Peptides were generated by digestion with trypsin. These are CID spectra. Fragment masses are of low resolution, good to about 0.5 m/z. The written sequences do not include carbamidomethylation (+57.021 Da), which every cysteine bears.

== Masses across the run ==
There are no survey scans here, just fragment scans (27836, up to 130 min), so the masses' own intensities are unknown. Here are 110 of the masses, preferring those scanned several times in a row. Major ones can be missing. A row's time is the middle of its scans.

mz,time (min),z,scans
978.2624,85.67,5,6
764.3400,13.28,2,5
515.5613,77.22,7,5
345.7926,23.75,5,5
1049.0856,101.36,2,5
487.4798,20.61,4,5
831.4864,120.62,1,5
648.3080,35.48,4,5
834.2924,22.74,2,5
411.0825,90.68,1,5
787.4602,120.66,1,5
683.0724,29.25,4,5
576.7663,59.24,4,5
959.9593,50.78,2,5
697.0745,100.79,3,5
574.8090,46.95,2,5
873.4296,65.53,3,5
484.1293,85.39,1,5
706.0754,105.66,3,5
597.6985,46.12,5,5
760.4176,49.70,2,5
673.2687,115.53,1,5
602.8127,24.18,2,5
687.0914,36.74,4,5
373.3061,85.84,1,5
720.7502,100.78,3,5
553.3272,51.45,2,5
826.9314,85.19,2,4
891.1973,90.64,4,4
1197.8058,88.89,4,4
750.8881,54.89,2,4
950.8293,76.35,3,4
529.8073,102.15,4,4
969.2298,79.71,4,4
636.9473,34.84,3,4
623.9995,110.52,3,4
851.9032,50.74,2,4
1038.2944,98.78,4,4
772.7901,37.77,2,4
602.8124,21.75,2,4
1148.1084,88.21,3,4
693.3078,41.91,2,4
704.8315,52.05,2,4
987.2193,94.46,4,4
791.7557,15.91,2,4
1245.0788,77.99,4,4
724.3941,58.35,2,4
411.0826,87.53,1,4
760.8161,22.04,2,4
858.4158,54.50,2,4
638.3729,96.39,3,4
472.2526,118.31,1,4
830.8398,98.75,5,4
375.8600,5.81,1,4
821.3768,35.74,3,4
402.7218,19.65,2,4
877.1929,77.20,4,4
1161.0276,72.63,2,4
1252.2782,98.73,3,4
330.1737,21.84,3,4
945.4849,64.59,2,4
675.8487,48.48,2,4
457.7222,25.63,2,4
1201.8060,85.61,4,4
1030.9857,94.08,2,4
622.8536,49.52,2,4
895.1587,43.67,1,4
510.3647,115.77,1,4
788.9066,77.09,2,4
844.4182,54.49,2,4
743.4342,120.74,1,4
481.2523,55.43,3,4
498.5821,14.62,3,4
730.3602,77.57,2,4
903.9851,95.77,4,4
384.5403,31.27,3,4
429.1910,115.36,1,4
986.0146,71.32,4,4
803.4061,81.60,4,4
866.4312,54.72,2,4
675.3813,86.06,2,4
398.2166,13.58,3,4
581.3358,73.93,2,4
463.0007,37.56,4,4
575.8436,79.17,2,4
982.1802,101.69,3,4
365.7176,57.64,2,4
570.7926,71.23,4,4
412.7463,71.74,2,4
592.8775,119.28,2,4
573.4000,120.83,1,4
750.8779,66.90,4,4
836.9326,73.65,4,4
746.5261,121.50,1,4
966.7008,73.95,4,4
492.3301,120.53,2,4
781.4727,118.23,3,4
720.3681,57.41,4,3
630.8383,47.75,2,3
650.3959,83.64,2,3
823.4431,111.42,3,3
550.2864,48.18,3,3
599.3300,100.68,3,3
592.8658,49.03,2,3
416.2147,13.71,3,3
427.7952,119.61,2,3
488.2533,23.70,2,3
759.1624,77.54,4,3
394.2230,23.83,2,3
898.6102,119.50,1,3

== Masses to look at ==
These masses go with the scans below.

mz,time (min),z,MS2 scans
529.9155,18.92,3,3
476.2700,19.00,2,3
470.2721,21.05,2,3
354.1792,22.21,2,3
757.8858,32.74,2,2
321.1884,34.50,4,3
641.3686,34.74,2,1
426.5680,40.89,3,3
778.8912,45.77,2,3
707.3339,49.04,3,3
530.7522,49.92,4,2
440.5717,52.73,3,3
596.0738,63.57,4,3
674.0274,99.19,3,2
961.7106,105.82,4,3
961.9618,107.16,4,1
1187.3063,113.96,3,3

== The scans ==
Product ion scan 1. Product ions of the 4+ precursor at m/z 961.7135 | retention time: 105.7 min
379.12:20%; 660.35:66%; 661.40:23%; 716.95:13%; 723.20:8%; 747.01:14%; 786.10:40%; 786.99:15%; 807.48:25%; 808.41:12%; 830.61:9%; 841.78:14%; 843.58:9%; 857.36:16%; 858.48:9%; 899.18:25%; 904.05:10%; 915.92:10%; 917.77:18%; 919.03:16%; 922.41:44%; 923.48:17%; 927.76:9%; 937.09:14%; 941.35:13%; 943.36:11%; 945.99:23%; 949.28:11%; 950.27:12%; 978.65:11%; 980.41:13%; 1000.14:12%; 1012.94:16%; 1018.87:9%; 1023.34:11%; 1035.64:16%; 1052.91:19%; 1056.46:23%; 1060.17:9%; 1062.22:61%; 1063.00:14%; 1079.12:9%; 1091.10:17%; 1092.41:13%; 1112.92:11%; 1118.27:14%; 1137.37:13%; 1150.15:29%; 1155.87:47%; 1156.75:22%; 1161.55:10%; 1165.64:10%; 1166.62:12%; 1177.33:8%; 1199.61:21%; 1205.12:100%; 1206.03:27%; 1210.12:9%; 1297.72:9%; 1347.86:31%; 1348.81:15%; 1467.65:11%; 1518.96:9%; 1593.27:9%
ID: LTKGQEHALENYWPVMGVEFSEDM[+15.9949]LDFPALFGR isolated at M+1
Estimated confidence: favoured
Alternative assignments: LTKGQEHALENYWPVM[+15.9949]GVEFSEDMLDFPALFGR isolated at M+1 [outside chance]
Ion assignments under the best match: 379.12 = y3; 660.35 = y6; 807.48 = y7; 922.41 = y8; 1035.64 = y9; 1297.72 = y11; 1137.37 = y20^2; 786.10 = b13^2; 1092.41 = b19^2; 1165.64 = b20^2; 1518.96 = b26^2; 1012.94 = b26^3; 1062.22 = b27^3; 1155.87 = b30^3; 661.40 = y6 13C; 808.41 = y7 13C; 923.48 = y8 13C

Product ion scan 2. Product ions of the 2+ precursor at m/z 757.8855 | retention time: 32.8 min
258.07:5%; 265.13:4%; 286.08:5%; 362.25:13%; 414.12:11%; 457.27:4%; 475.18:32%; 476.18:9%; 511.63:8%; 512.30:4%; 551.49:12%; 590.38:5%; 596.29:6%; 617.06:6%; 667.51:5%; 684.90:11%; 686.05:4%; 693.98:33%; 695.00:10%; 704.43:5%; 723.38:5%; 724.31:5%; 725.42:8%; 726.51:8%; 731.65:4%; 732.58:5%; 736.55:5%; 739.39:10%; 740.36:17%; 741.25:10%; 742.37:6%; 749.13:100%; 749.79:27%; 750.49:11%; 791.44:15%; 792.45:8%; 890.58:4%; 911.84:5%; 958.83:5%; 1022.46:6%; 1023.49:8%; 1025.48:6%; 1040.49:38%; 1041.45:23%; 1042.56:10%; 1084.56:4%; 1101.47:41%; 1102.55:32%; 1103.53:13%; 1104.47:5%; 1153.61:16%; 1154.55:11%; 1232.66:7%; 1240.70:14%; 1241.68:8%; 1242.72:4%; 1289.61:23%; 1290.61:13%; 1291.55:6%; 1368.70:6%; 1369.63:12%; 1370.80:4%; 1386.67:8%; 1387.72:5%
ID: KPGMPNVSNDLSQK
Estimated confidence: secure
Alternative assignments: n/a
Ion assignments: 362.25 = y3; 475.18 = y4; 590.38 = y5; 704.43 = y6; 791.44 = y7; 890.58 = y8; 1101.47 = y10; 551.49 = y10^2; 1232.66 = y11; 1289.61 = y12; 1386.67 = y13; 693.98 = y13^2; 414.12 = b4; 724.31 = b7; 1040.49 = b10; 1153.61 = b11; 1240.70 = b12; 258.07 = y2-NH3; 457.27 = y4-H2O; 1084.56 = y10-NH3; 1369.63 = y13-NH3; 265.13 = b3-H2O; 1022.46 = b10-H2O; 1023.49 = b10-NH3; 684.90 = b13^2 or y13-H2O^2; 749.13 = prec-H2O^2; 476.18 = y4 13C; 792.45 = y7 13C; 1041.45 = b10 13C; 1102.55 = y10 13C; 1154.55 = b11 13C; 1241.68 = b12 13C; 1290.61 = y12 13C; 1370.80 = y13-NH3 13C; 1387.72 = y13 13C

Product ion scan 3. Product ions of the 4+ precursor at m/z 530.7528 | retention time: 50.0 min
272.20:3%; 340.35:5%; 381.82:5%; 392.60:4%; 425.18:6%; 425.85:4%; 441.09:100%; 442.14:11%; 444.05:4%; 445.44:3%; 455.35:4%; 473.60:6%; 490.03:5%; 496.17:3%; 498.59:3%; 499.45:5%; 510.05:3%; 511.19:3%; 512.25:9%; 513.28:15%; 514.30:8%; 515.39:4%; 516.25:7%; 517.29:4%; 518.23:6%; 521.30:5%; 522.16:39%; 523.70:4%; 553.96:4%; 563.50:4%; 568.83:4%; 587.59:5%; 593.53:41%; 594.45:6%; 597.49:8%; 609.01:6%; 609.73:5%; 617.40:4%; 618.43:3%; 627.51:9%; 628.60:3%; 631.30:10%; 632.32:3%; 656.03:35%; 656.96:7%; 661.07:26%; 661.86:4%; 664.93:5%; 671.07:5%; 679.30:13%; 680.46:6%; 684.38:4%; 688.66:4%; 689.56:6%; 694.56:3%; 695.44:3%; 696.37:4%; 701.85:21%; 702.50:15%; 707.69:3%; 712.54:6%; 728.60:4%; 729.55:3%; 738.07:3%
ID: QTLGQHDFSAGEGLYTHMK
Estimated confidence: secure
Alternative assignments: n/a
Ion assignments: 516.25 = y4; 679.30 = y5; 593.53 = y16^3; 631.30 = y17^3; 627.51 = b12-H2O^2; 656.03 = b13-H2O^2; 680.46 = y5 13C

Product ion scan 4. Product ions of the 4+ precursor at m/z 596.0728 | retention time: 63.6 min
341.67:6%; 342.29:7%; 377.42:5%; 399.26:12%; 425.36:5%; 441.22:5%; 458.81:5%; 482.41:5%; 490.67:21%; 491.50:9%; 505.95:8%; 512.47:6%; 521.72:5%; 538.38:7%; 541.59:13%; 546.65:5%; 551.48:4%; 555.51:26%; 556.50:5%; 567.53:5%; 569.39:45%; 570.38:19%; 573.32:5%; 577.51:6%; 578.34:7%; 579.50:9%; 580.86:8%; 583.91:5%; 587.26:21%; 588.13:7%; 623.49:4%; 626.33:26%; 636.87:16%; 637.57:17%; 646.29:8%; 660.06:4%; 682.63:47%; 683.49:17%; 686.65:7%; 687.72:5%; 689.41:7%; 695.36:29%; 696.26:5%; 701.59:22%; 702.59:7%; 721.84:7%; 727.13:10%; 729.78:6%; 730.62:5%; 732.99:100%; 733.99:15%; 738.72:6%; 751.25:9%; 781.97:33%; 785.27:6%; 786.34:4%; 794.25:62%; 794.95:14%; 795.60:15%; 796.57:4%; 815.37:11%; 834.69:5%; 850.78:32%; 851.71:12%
ID: GKLFLGHGAEVYEGQIIGIHSR
Estimated confidence: secure
Alternative assignments: n/a
Ion assignments: 399.26 = y3; 512.47 = y4; 569.39 = y5; 682.63 = y6; 795.60 = y7; 751.25 = y13^2; 815.37 = y15^2; 695.36 = y19^3; 732.99 = y20^3; 701.59 = b13^2; 794.25 = b15^2; 850.78 = b16^2; 555.51 = b11^2 or y10^2; 636.87 = y11^2 or b12^2; 570.38 = y5 13C; 683.49 = y6 13C; 796.57 = y7 13C

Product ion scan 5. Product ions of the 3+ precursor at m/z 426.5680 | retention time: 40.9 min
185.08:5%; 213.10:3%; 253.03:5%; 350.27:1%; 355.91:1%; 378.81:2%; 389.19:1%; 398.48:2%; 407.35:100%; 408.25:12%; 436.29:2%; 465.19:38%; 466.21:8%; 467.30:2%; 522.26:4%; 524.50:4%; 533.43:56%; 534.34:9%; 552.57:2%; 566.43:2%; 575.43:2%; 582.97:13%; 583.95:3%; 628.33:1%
ID: IVHDYKDIFK
Estimated confidence: secure
Alternative assignments: n/a
Ion assignments: 522.26 = y4; 533.43 = y8^2; 582.97 = y9^2; 213.10 = b2; 628.33 = b5; 378.81 = b6^2; 566.43 = b9^2; 185.08 = a2; 407.35 = y3 or y6^2; 465.19 = b4 or y7^2

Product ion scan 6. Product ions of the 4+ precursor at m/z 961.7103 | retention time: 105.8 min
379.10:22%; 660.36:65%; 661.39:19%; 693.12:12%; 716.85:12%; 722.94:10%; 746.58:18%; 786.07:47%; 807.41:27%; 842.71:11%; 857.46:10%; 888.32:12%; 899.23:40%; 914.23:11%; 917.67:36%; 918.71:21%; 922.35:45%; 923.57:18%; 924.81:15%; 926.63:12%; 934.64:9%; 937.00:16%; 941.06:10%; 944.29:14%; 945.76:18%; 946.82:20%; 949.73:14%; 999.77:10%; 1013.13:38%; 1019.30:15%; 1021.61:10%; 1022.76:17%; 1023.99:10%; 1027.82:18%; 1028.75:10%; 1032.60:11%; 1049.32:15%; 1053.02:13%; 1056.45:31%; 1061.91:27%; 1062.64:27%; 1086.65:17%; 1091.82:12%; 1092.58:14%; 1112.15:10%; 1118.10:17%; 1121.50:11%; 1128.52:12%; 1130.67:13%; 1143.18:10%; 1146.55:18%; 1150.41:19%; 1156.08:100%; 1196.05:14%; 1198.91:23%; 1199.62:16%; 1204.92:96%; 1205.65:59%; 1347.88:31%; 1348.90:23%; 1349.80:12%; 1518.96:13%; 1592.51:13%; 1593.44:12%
ID: LTKGQEHALENYWPVMGVEFSEDM[+15.9949]LDFPALFGR isolated at M+1
Estimated confidence: favoured
Alternative assignments: LTKGQEHALENYWPVM[+15.9949]GVEFSEDMLDFPALFGR isolated at M+1 [outside chance]; LTKGQEHALEN[+0.9840]YWPVMGVEFSEDM[+15.9949]LDFPALFGR [outside chance]
Ion assignments under the best match: 379.10 = y3; 660.36 = y6; 807.41 = y7; 922.35 = y8; 693.12 = b12^2; 786.07 = b13^2; 949.73 = b16^2; 1027.82 = b18^2; 1518.96 = b26^2; 1013.13 = b26^3; 1592.51 = b27^2; 1061.91 = b27^3; 1118.10 = b29^3; 1204.92 = b31^3; 661.39 = y6 13C

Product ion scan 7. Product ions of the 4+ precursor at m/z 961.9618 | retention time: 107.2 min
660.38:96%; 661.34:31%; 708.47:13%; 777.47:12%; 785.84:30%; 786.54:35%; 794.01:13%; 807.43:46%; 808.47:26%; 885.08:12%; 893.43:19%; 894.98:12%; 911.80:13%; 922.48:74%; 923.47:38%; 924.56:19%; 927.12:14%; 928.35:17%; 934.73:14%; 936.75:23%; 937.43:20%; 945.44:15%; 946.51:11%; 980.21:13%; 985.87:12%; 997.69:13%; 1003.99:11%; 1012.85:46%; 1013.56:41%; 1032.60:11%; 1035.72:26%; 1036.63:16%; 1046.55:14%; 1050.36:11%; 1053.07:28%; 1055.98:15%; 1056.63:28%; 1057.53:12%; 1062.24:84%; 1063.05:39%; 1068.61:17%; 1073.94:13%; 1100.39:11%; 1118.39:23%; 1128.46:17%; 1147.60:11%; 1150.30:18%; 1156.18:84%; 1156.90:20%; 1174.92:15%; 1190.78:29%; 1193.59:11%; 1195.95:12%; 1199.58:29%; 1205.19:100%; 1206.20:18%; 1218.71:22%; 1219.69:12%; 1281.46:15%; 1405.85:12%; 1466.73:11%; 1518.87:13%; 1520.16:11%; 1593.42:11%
ID: LTKGQEHALENYWPVM[+15.9949]GVEFSEDMLDFPALFGR isolated at M+2
Estimated confidence: favoured
Alternative assignments: LTKGQEHALENYWPVMGVEFSEDM[+15.9949]LDFPALFGR isolated at M+2 [outside chance]
Ion assignments under the best match: 660.38 = y6; 807.43 = y7; 922.48 = y8; 785.84 = b13^2; 985.87 = b17^2; 1518.87 = b26^2; 1012.85 = b26^3; 1062.24 = b27^3; 1035.72 = b18^2 or y9; 1281.46 = y11 or b22^2; 661.34 = y6 13C; 808.47 = y7 13C; 923.47 = y8 13C

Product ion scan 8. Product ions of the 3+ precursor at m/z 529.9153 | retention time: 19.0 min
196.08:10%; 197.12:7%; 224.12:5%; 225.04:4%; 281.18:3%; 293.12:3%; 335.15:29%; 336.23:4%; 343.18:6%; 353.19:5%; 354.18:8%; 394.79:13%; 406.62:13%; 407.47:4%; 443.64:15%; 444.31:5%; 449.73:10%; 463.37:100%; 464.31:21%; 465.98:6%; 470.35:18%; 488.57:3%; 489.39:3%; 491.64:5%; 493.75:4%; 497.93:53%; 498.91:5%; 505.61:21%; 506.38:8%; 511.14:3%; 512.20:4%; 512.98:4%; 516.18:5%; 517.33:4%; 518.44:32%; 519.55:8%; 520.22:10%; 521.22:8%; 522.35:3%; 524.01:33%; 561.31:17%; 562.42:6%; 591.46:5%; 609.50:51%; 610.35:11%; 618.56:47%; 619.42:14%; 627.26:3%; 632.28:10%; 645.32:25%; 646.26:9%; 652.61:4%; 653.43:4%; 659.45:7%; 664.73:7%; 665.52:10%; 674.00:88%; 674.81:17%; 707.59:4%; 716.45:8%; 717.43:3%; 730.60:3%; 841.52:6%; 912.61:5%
ID: QIEYEHRAPECR
Estimated confidence: secure
Alternative assignments: n/a
Ion assignments: 335.15 = y2; 561.31 = y4; 632.28 = y5; 394.79 = y6^2; 463.37 = y7^2; 609.50 = y9^2; 406.62 = y9^3; 674.00 = y10^2; 449.73 = y10^3; 730.60 = y11^2; 707.59 = b11^2; 224.12 = b2-H2O; 353.19 = b3-H2O; 354.18 = b3-NH3; 645.32 = b5-H2O; 618.56 = b10-H2O^2; 524.01 = prec-H2O^3; 562.42 = y4 13C; 646.26 = b5-H2O 13C

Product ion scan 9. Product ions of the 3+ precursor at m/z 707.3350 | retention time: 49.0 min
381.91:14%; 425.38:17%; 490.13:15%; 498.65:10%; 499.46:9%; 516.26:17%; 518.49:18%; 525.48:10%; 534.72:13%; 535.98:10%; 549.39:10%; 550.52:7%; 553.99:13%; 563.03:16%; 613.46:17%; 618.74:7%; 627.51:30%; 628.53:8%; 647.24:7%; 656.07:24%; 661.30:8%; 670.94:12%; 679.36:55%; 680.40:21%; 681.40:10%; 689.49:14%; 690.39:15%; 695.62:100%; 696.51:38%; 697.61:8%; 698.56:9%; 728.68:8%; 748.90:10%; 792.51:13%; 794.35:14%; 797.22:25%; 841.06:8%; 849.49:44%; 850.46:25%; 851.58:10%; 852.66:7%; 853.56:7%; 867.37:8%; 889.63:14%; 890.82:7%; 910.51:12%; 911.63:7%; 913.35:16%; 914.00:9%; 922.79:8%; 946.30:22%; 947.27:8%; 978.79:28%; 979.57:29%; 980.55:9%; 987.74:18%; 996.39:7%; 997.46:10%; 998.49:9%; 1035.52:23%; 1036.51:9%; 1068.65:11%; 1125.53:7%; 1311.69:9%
ID: QTLGQHDFSAGEGLYTHMK
Estimated confidence: secure
Alternative assignments: n/a
Ion assignments: 516.26 = y4; 679.36 = y5; 792.51 = y6; 849.49 = y7; 425.38 = y7^2; 1035.52 = y9; 518.49 = y9^2; 553.99 = y10^2; 670.94 = y12^2; 728.68 = y13^2; 797.22 = y14^2; 889.63 = y16^2; 946.30 = y17^2; 661.30 = y5-H2O; 647.24 = b6-H2O; 1125.53 = b11-NH3; 563.03 = b11-H2O^2; 627.51 = b12-H2O^2; 987.74 = b18^2 or y18-H2O^2; 680.40 = y5 13C; 850.46 = y7 13C; 1036.51 = y9 13C

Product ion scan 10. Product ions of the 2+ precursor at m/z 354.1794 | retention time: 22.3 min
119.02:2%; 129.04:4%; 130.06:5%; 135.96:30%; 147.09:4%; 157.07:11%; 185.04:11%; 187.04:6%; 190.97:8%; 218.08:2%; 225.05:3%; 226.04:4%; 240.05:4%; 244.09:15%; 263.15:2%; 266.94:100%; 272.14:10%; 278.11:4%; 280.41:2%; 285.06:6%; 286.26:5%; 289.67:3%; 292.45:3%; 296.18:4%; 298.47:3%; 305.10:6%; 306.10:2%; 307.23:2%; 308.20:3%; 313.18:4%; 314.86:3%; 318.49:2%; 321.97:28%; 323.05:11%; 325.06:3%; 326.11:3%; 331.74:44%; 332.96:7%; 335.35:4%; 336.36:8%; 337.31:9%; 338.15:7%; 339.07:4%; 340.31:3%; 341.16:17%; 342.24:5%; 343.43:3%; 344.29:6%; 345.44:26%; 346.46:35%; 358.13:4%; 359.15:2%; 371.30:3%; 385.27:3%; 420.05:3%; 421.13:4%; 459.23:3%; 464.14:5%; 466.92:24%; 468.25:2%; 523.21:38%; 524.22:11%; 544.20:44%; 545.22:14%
ID: no reliable match

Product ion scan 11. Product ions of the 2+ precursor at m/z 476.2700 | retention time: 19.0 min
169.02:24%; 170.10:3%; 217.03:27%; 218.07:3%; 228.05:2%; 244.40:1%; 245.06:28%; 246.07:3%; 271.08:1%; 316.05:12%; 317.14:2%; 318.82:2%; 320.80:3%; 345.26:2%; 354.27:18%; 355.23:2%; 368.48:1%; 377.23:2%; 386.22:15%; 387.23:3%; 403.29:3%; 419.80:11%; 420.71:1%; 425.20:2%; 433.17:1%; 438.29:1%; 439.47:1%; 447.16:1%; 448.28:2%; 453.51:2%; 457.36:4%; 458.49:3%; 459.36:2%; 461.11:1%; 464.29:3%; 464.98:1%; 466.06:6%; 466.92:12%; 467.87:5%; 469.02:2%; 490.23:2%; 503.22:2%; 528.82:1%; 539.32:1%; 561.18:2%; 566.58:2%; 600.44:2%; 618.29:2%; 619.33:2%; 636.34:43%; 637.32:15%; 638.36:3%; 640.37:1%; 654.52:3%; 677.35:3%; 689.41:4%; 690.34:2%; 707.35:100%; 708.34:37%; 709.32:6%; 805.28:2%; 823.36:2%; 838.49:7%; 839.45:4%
ID: LMAPTYKK
Estimated confidence: secure
Alternative assignments: n/a
Ion assignments: 636.34 = y5; 318.82 = y5^2; 707.35 = y6; 354.27 = y6^2; 838.49 = y7; 419.80 = y7^2; 245.06 = b2; 316.05 = b3; 677.35 = b6; 805.28 = b7; 618.29 = y5-H2O; 689.41 = y6-H2O; 217.03 = a2; 466.92 = prec-H2O^2; 637.32 = y5 13C; 708.34 = y6 13C; 839.45 = y7 13C

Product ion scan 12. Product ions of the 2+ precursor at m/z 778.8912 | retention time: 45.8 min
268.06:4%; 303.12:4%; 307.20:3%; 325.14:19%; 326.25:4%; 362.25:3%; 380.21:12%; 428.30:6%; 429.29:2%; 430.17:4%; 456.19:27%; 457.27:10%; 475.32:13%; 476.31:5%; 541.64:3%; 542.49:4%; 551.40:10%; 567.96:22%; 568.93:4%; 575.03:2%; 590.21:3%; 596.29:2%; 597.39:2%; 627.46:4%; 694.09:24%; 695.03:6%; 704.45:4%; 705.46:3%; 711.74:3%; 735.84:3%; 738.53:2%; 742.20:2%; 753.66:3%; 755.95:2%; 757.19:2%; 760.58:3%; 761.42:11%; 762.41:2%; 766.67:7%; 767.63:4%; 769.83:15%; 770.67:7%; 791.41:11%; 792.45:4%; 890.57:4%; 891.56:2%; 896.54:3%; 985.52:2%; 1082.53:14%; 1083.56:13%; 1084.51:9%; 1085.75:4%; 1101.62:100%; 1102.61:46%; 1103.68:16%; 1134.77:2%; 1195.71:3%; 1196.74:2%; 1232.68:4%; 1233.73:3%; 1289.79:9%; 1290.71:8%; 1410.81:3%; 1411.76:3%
Against scan 2, the neutral mass is about 42.01 Da heavier. Recurring here: that scan's y6, y7, y8, y10, y10^2, y11, y12 and y13^2. Shifted by that mass: scan 2's b4 to 456.19, b10 to 1082.53, b11 to 1195.71.
ID: K[+42.0106]PGMPNVSNDLSQK
Estimated confidence: favoured
Alternative assignments: [+42.0106]-KPGMPNVSNDLSQK [outside chance]
Ion assignments under the best match: 362.25 = y3; 475.32 = y4; 590.21 = y5; 704.45 = y6; 791.41 = y7; 890.57 = y8; 1101.62 = y10; 551.40 = y10^2; 1232.68 = y11; 1289.79 = y12; 694.09 = y13^2; 268.06 = b2; 325.14 = b3; 456.19 = b4; 1082.53 = b10; 1195.71 = b11; 1410.81 = b13; 307.20 = b3-H2O; 428.30 = a4; 769.83 = prec-H2O^2; 457.27 = b4 13C; 476.31 = y4 13C; 792.45 = y7 13C; 891.56 = y8 13C; 1083.56 = b10 13C; 1102.61 = y10 13C; 1196.74 = b11 13C; 1233.73 = y11 13C; 1290.71 = y12 13C

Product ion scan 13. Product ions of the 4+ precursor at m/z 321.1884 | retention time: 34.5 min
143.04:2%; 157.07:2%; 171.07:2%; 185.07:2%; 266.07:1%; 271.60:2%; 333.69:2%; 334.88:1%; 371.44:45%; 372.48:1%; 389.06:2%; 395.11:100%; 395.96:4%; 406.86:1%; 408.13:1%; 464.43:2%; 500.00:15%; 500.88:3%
ID: VALADKYFAKR
Estimated confidence: secure
Alternative assignments: n/a
Ion assignments: 464.43 = y7^2; 500.00 = y8^2; 371.44 = y9^3; 395.11 = y10^3; 171.07 = b2; 157.07 = y1-H2O; 143.04 = a2

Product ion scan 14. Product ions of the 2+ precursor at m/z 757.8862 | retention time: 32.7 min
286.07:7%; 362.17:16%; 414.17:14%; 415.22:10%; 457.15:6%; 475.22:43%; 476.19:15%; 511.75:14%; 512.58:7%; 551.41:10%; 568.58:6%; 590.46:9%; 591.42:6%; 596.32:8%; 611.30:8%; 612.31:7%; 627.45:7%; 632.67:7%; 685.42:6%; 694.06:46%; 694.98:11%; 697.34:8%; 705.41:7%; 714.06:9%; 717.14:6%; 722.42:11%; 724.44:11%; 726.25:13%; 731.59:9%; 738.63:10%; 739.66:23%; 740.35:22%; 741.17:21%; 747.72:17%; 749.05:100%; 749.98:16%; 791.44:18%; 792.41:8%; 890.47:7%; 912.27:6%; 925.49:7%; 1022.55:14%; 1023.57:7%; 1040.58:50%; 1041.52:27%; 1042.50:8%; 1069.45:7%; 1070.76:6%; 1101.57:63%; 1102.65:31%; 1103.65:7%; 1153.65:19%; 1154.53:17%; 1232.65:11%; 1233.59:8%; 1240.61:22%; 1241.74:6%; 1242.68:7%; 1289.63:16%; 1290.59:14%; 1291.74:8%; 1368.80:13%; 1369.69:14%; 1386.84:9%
Same precursor as scan 2 and at about the same time. The peaks in common include scan 2's y7, y8, y10, y10^2, y11, y12, y13 and y13^2.
ID: KPGMPNVSNDLSQK
Estimated confidence: secure
Alternative assignments: n/a
Ion assignments: 362.17 = y3; 475.22 = y4; 590.46 = y5; 791.44 = y7; 890.47 = y8; 1101.57 = y10; 551.41 = y10^2; 1232.65 = y11; 1289.63 = y12; 1386.84 = y13; 694.06 = y13^2; 414.17 = b4; 724.44 = b7; 925.49 = b9; 1040.58 = b10; 1153.65 = b11; 1240.61 = b12; 1368.80 = b13; 457.15 = y4-H2O; 1369.69 = y13-NH3; 1022.55 = b10-H2O; 749.05 = prec-H2O^2; 476.19 = y4 13C; 792.41 = y7 13C; 1041.52 = b10 13C; 1102.65 = y10 13C; 1154.53 = b11 13C; 1233.59 = y11 13C; 1241.74 = b12 13C; 1290.59 = y12 13C

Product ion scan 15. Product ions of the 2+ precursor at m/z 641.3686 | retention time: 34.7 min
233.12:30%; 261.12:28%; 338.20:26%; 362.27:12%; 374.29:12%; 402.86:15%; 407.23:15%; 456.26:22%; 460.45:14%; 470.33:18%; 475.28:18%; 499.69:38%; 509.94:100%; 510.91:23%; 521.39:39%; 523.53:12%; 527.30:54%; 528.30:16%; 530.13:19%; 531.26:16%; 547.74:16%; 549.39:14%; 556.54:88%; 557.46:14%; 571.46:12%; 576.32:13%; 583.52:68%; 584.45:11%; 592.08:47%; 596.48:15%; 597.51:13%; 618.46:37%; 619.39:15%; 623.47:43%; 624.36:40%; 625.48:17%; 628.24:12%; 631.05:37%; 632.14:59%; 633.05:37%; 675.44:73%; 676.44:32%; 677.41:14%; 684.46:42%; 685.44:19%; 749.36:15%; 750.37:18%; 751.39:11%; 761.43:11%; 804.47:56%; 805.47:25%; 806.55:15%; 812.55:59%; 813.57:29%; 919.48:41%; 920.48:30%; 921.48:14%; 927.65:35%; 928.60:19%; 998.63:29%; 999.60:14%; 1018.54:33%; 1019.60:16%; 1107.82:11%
ID: VALADKYFAKR
Estimated confidence: secure
Alternative assignments: n/a
Ion assignments: 374.29 = y3; 521.39 = y4; 684.46 = y5; 812.55 = y6; 927.65 = y7; 998.63 = y8; 556.54 = y9^2; 592.08 = y10^2; 470.33 = b5; 761.43 = b7; 1107.82 = b10; 632.14 = prec-H2O^2; 685.44 = y5 13C; 813.57 = y6 13C; 928.60 = y7 13C; 999.60 = y8 13C

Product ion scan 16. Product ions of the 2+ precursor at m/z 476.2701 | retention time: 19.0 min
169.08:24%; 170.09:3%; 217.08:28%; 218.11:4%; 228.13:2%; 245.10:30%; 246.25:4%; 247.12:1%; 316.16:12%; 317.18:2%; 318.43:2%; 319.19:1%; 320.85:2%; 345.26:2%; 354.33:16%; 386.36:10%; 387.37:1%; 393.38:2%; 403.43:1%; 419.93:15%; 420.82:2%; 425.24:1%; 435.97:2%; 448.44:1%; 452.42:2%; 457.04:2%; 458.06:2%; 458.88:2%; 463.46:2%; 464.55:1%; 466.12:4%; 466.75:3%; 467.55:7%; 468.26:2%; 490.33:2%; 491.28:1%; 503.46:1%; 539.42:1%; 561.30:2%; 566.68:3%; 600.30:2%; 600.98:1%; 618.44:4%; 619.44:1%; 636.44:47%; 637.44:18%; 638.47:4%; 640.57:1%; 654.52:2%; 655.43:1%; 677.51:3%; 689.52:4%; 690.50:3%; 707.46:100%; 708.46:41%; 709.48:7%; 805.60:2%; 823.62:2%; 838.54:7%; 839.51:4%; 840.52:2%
Same precursor as scan 11 and at about the same time. Shared peaks include that scan's b2, b3, b6, y5, y6, y6^2, y7 and y7^2.
ID: LMAPTYKK
Estimated confidence: secure
Alternative assignments: n/a
Ion assignments: 636.44 = y5; 707.46 = y6; 354.33 = y6^2; 838.54 = y7; 419.93 = y7^2; 245.10 = b2; 316.16 = b3; 677.51 = b6; 618.44 = y5-H2O; 689.52 = y6-H2O; 217.08 = a2; 467.55 = prec-H2O^2; 637.44 = y5 13C; 708.46 = y6 13C; 839.51 = y7 13C

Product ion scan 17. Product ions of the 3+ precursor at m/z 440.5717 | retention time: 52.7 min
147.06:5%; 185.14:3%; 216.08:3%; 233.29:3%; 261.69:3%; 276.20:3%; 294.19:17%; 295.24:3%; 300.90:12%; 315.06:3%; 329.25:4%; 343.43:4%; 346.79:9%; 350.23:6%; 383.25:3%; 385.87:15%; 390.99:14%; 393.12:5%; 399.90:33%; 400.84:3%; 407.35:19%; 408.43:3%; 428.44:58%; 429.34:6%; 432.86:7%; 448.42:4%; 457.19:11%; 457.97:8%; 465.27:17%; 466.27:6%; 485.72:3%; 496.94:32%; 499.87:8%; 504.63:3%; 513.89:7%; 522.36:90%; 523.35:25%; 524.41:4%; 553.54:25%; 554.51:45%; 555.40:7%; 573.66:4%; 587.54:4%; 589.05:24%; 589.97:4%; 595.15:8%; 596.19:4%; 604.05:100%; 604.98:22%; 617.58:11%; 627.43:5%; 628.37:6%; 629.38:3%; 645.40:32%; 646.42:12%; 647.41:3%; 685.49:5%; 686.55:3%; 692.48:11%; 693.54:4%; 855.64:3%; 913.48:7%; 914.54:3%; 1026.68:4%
Compared with scan 5, this peptide measures about 42.01 Da heavier. Shared peaks include that scan's b5 and y4. Shifted by that mass, divided by the ion's charge: that scan's b6^2 to 399.90, b9^2 to 587.54, y8^2 to 554.51, y9^2 to 604.05.
ID: IVHDYK[+42.0106]DIFK
Estimated confidence: secure
Alternative assignments: n/a
Ion assignments: 294.19 = y2; 407.35 = y3; 522.36 = y4; 261.69 = y4^2; 692.48 = y5; 346.79 = y5^2; 855.64 = y6; 428.44 = y6^2; 485.72 = y7^2; 554.51 = y8^2; 604.05 = y9^2; 350.23 = b3; 465.27 = b4; 233.29 = b4^2; 628.37 = b5; 399.90 = b6^2; 913.48 = b7; 457.19 = b7^2; 1026.68 = b8; 513.89 = b8^2; 587.54 = b9^2; 276.20 = y2-H2O; 390.99 = b6-H2O^2; 185.14 = a2; 408.43 = y3 13C; 466.27 = b4 13C; 523.35 = y4 13C; 693.54 = y5 13C; 914.54 = b7 13C

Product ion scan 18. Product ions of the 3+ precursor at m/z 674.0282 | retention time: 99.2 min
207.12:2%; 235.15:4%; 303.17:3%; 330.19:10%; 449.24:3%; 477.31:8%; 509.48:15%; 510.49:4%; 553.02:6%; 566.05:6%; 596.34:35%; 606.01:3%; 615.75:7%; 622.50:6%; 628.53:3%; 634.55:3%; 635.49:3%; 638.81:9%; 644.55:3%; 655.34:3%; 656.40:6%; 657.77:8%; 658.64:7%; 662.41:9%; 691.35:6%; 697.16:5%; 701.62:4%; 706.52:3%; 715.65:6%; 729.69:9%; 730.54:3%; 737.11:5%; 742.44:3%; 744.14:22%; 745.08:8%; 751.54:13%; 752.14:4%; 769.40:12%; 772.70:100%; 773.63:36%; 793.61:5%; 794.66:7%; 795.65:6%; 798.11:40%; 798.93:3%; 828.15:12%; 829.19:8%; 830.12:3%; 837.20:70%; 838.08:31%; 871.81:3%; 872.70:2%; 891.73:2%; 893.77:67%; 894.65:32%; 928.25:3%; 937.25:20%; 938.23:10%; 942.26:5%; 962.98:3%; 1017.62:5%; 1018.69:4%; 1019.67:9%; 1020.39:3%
ID: FSLEGGDALIPMLKEMIR
Estimated confidence: secure
Alternative assignments: n/a
Ion assignments: 1017.62 = y8; 566.05 = y9^2; 622.50 = y10^2; 744.14 = y13^2; 772.70 = y14^2; 837.20 = y15^2; 893.77 = y16^2; 596.34 = y16^3; 937.25 = y17^2; 235.15 = b2; 477.31 = b4; 737.11 = b14^2; 828.15 = y15-H2O^2; 330.19 = b3-H2O; 207.12 = a2; 509.48 = y8^2 or y14-H2O^3

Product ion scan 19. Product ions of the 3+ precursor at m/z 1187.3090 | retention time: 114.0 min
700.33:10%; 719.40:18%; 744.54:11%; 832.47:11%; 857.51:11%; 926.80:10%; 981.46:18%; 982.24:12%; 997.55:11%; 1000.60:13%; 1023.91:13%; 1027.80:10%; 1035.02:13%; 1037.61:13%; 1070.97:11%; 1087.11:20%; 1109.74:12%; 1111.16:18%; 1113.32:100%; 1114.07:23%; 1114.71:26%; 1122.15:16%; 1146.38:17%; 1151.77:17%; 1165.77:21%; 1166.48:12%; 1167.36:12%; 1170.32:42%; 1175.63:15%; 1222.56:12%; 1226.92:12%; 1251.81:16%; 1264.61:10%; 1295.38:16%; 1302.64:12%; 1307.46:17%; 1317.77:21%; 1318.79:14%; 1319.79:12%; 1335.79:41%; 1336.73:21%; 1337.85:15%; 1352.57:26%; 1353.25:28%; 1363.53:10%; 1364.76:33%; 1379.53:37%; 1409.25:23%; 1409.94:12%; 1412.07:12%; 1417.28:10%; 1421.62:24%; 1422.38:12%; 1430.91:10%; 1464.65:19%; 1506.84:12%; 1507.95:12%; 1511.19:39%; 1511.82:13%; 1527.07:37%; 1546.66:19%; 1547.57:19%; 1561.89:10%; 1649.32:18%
ID: ILELAGFLDSYIPEPERAIDKPFLLPIEDVF
Estimated confidence: probable
Alternative assignments: n/a
Ion assignments: 719.40 = y6; 832.47 = y7; 1317.77 = y11; 1113.32 = y19^2; 1352.57 = y23^2; 1511.19 = y26^2; 1546.66 = y27^2; 744.54 = b7; 857.51 = b8; 1222.56 = b11; 1335.79 = b12; 1561.89 = b14; 1122.15 = b20^2; 1364.76 = b24^2; 1421.62 = b25^2; 1318.79 = y11 13C; 1336.73 = b12 13C

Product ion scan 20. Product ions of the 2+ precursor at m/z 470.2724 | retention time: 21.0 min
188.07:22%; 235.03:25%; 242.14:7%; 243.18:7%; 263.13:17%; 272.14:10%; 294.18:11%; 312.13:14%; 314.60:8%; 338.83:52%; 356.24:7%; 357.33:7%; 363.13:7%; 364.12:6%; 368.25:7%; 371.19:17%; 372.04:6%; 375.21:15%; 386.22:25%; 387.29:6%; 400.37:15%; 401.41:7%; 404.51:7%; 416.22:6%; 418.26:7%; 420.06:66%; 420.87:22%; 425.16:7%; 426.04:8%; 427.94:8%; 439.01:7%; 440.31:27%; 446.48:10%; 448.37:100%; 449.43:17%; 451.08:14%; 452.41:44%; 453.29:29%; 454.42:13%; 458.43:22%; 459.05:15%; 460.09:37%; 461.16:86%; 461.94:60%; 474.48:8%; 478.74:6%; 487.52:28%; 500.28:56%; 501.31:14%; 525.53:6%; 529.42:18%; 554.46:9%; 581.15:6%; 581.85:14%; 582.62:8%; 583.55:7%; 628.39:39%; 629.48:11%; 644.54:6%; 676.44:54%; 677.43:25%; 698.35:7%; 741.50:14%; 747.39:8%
ID: TPLKNPNR
Estimated confidence: secure
Alternative assignments: n/a
Ion assignments: 386.22 = y3; 500.28 = y4; 628.39 = y5; 741.50 = y6; 371.19 = y6^2; 420.06 = y7^2; 312.13 = b3; 440.31 = b4; 554.46 = b5; 272.14 = y2-NH3; 368.25 = y3-H2O; 294.18 = b3-H2O; 747.39 = b7-H2O; 461.16 = prec-H2O^2; 387.29 = y3 13C; 501.31 = y4 13C; 629.48 = y5 13C

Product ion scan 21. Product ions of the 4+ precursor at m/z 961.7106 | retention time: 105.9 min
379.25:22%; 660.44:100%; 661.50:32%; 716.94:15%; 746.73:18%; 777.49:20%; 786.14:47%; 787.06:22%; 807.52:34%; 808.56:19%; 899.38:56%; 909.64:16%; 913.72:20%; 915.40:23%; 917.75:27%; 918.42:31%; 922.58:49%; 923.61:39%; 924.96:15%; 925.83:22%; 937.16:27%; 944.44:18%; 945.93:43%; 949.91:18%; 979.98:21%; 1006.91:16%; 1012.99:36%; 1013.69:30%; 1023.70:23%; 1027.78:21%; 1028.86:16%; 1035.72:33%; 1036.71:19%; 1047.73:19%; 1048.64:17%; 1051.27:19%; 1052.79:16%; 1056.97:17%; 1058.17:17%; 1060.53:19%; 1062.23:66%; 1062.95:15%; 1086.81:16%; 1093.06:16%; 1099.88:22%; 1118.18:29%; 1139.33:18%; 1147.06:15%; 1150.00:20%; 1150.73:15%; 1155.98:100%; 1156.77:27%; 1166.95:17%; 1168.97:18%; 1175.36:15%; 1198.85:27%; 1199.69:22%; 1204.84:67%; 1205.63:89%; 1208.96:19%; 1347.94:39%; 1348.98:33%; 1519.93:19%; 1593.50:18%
ID: LTKGQEHALENYWPVM[+15.9949]GVEFSEDMLDFPALFGR isolated at M+1
Estimated confidence: uncertain
Alternative assignments: LTKGQEHALENYWPVMGVEFSEDM[+15.9949]LDFPALFGR isolated at M+1 [uncertain]
Ion assignments under the best match: 379.25 = y3; 660.44 = y6; 807.52 = y7; 922.58 = y8; 1062.95 = y27^3; 786.14 = b13^2; 1012.99 = b26^3; 1062.23 = b27^3; 1118.18 = b29^3; 1155.98 = b30^3; 1204.84 = b31^3; 937.16 = y16^2 or b24^3; 1035.72 = y9 or b18^2; 661.50 = y6 13C; 808.56 = y7 13C

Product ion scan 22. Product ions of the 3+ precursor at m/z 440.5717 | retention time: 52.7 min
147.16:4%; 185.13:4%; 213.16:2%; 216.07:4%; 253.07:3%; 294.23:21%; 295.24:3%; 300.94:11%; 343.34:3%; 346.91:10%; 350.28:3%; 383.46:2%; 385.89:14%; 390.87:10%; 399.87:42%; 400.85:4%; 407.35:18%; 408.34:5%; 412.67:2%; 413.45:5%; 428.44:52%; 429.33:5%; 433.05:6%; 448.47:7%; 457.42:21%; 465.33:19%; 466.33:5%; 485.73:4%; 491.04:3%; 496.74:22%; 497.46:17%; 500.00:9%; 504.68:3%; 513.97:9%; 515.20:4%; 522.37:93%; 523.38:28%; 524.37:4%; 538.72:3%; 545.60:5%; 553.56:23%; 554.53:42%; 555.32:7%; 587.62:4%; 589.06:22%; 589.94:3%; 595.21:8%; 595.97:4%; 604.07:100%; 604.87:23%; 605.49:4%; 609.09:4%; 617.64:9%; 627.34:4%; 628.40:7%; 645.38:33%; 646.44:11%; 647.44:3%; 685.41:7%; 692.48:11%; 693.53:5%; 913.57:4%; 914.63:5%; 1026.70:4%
The same precursor as scan 17 and at about the same time. Recurring here: that scan's y3, y4, y5, y5^2, y6^2, y7^2, y8^2 and y9^2.
ID: IVHDYK[+42.0106]DIFK
Estimated confidence: secure
Alternative assignments: n/a
Ion assignments: 147.16 = y1; 294.23 = y2; 407.35 = y3; 522.37 = y4; 692.48 = y5; 346.91 = y5^2; 428.44 = y6^2; 485.73 = y7^2; 554.53 = y8^2; 604.07 = y9^2; 213.16 = b2; 350.28 = b3; 465.33 = b4; 628.40 = b5; 399.87 = b6^2; 913.57 = b7; 457.42 = b7^2; 1026.70 = b8; 513.97 = b8^2; 390.87 = b6-H2O^2; 408.34 = y3 13C; 466.33 = b4 13C; 523.38 = y4 13C; 693.53 = y5 13C

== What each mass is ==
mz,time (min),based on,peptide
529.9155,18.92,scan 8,QIEYEHRAPECR
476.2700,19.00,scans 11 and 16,LMAPTYKK
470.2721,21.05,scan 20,TPLKNPNR
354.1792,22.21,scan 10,unassigned
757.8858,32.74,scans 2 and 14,KPGMPNVSNDLSQK
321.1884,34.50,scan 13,VALADKYFAKR
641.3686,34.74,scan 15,VALADKYFAKR
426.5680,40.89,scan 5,IVHDYKDIFK
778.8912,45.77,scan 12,K[+42.0106]PGMPNVSNDLSQK (site uncertain)
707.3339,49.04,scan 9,QTLGQHDFSAGEGLYTHMK
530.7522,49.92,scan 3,QTLGQHDFSAGEGLYTHMK
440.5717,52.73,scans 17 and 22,IVHDYK[+42.0106]DIFK
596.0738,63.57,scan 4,GKLFLGHGAEVYEGQIIGIHSR
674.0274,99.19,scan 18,FSLEGGDALIPMLKEMIR
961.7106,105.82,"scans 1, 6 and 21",LTKGQEHALENYWPVMGVEFSEDM[+15.9949]LDFPALFGR isolated at M+1 (site uncertain)
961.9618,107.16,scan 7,LTKGQEHALENYWPVM[+15.9949]GVEFSEDMLDFPALFGR isolated at M+2 (site uncertain)
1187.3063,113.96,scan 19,ILELAGFLDSYIPEPERAIDKPFLLPIEDVF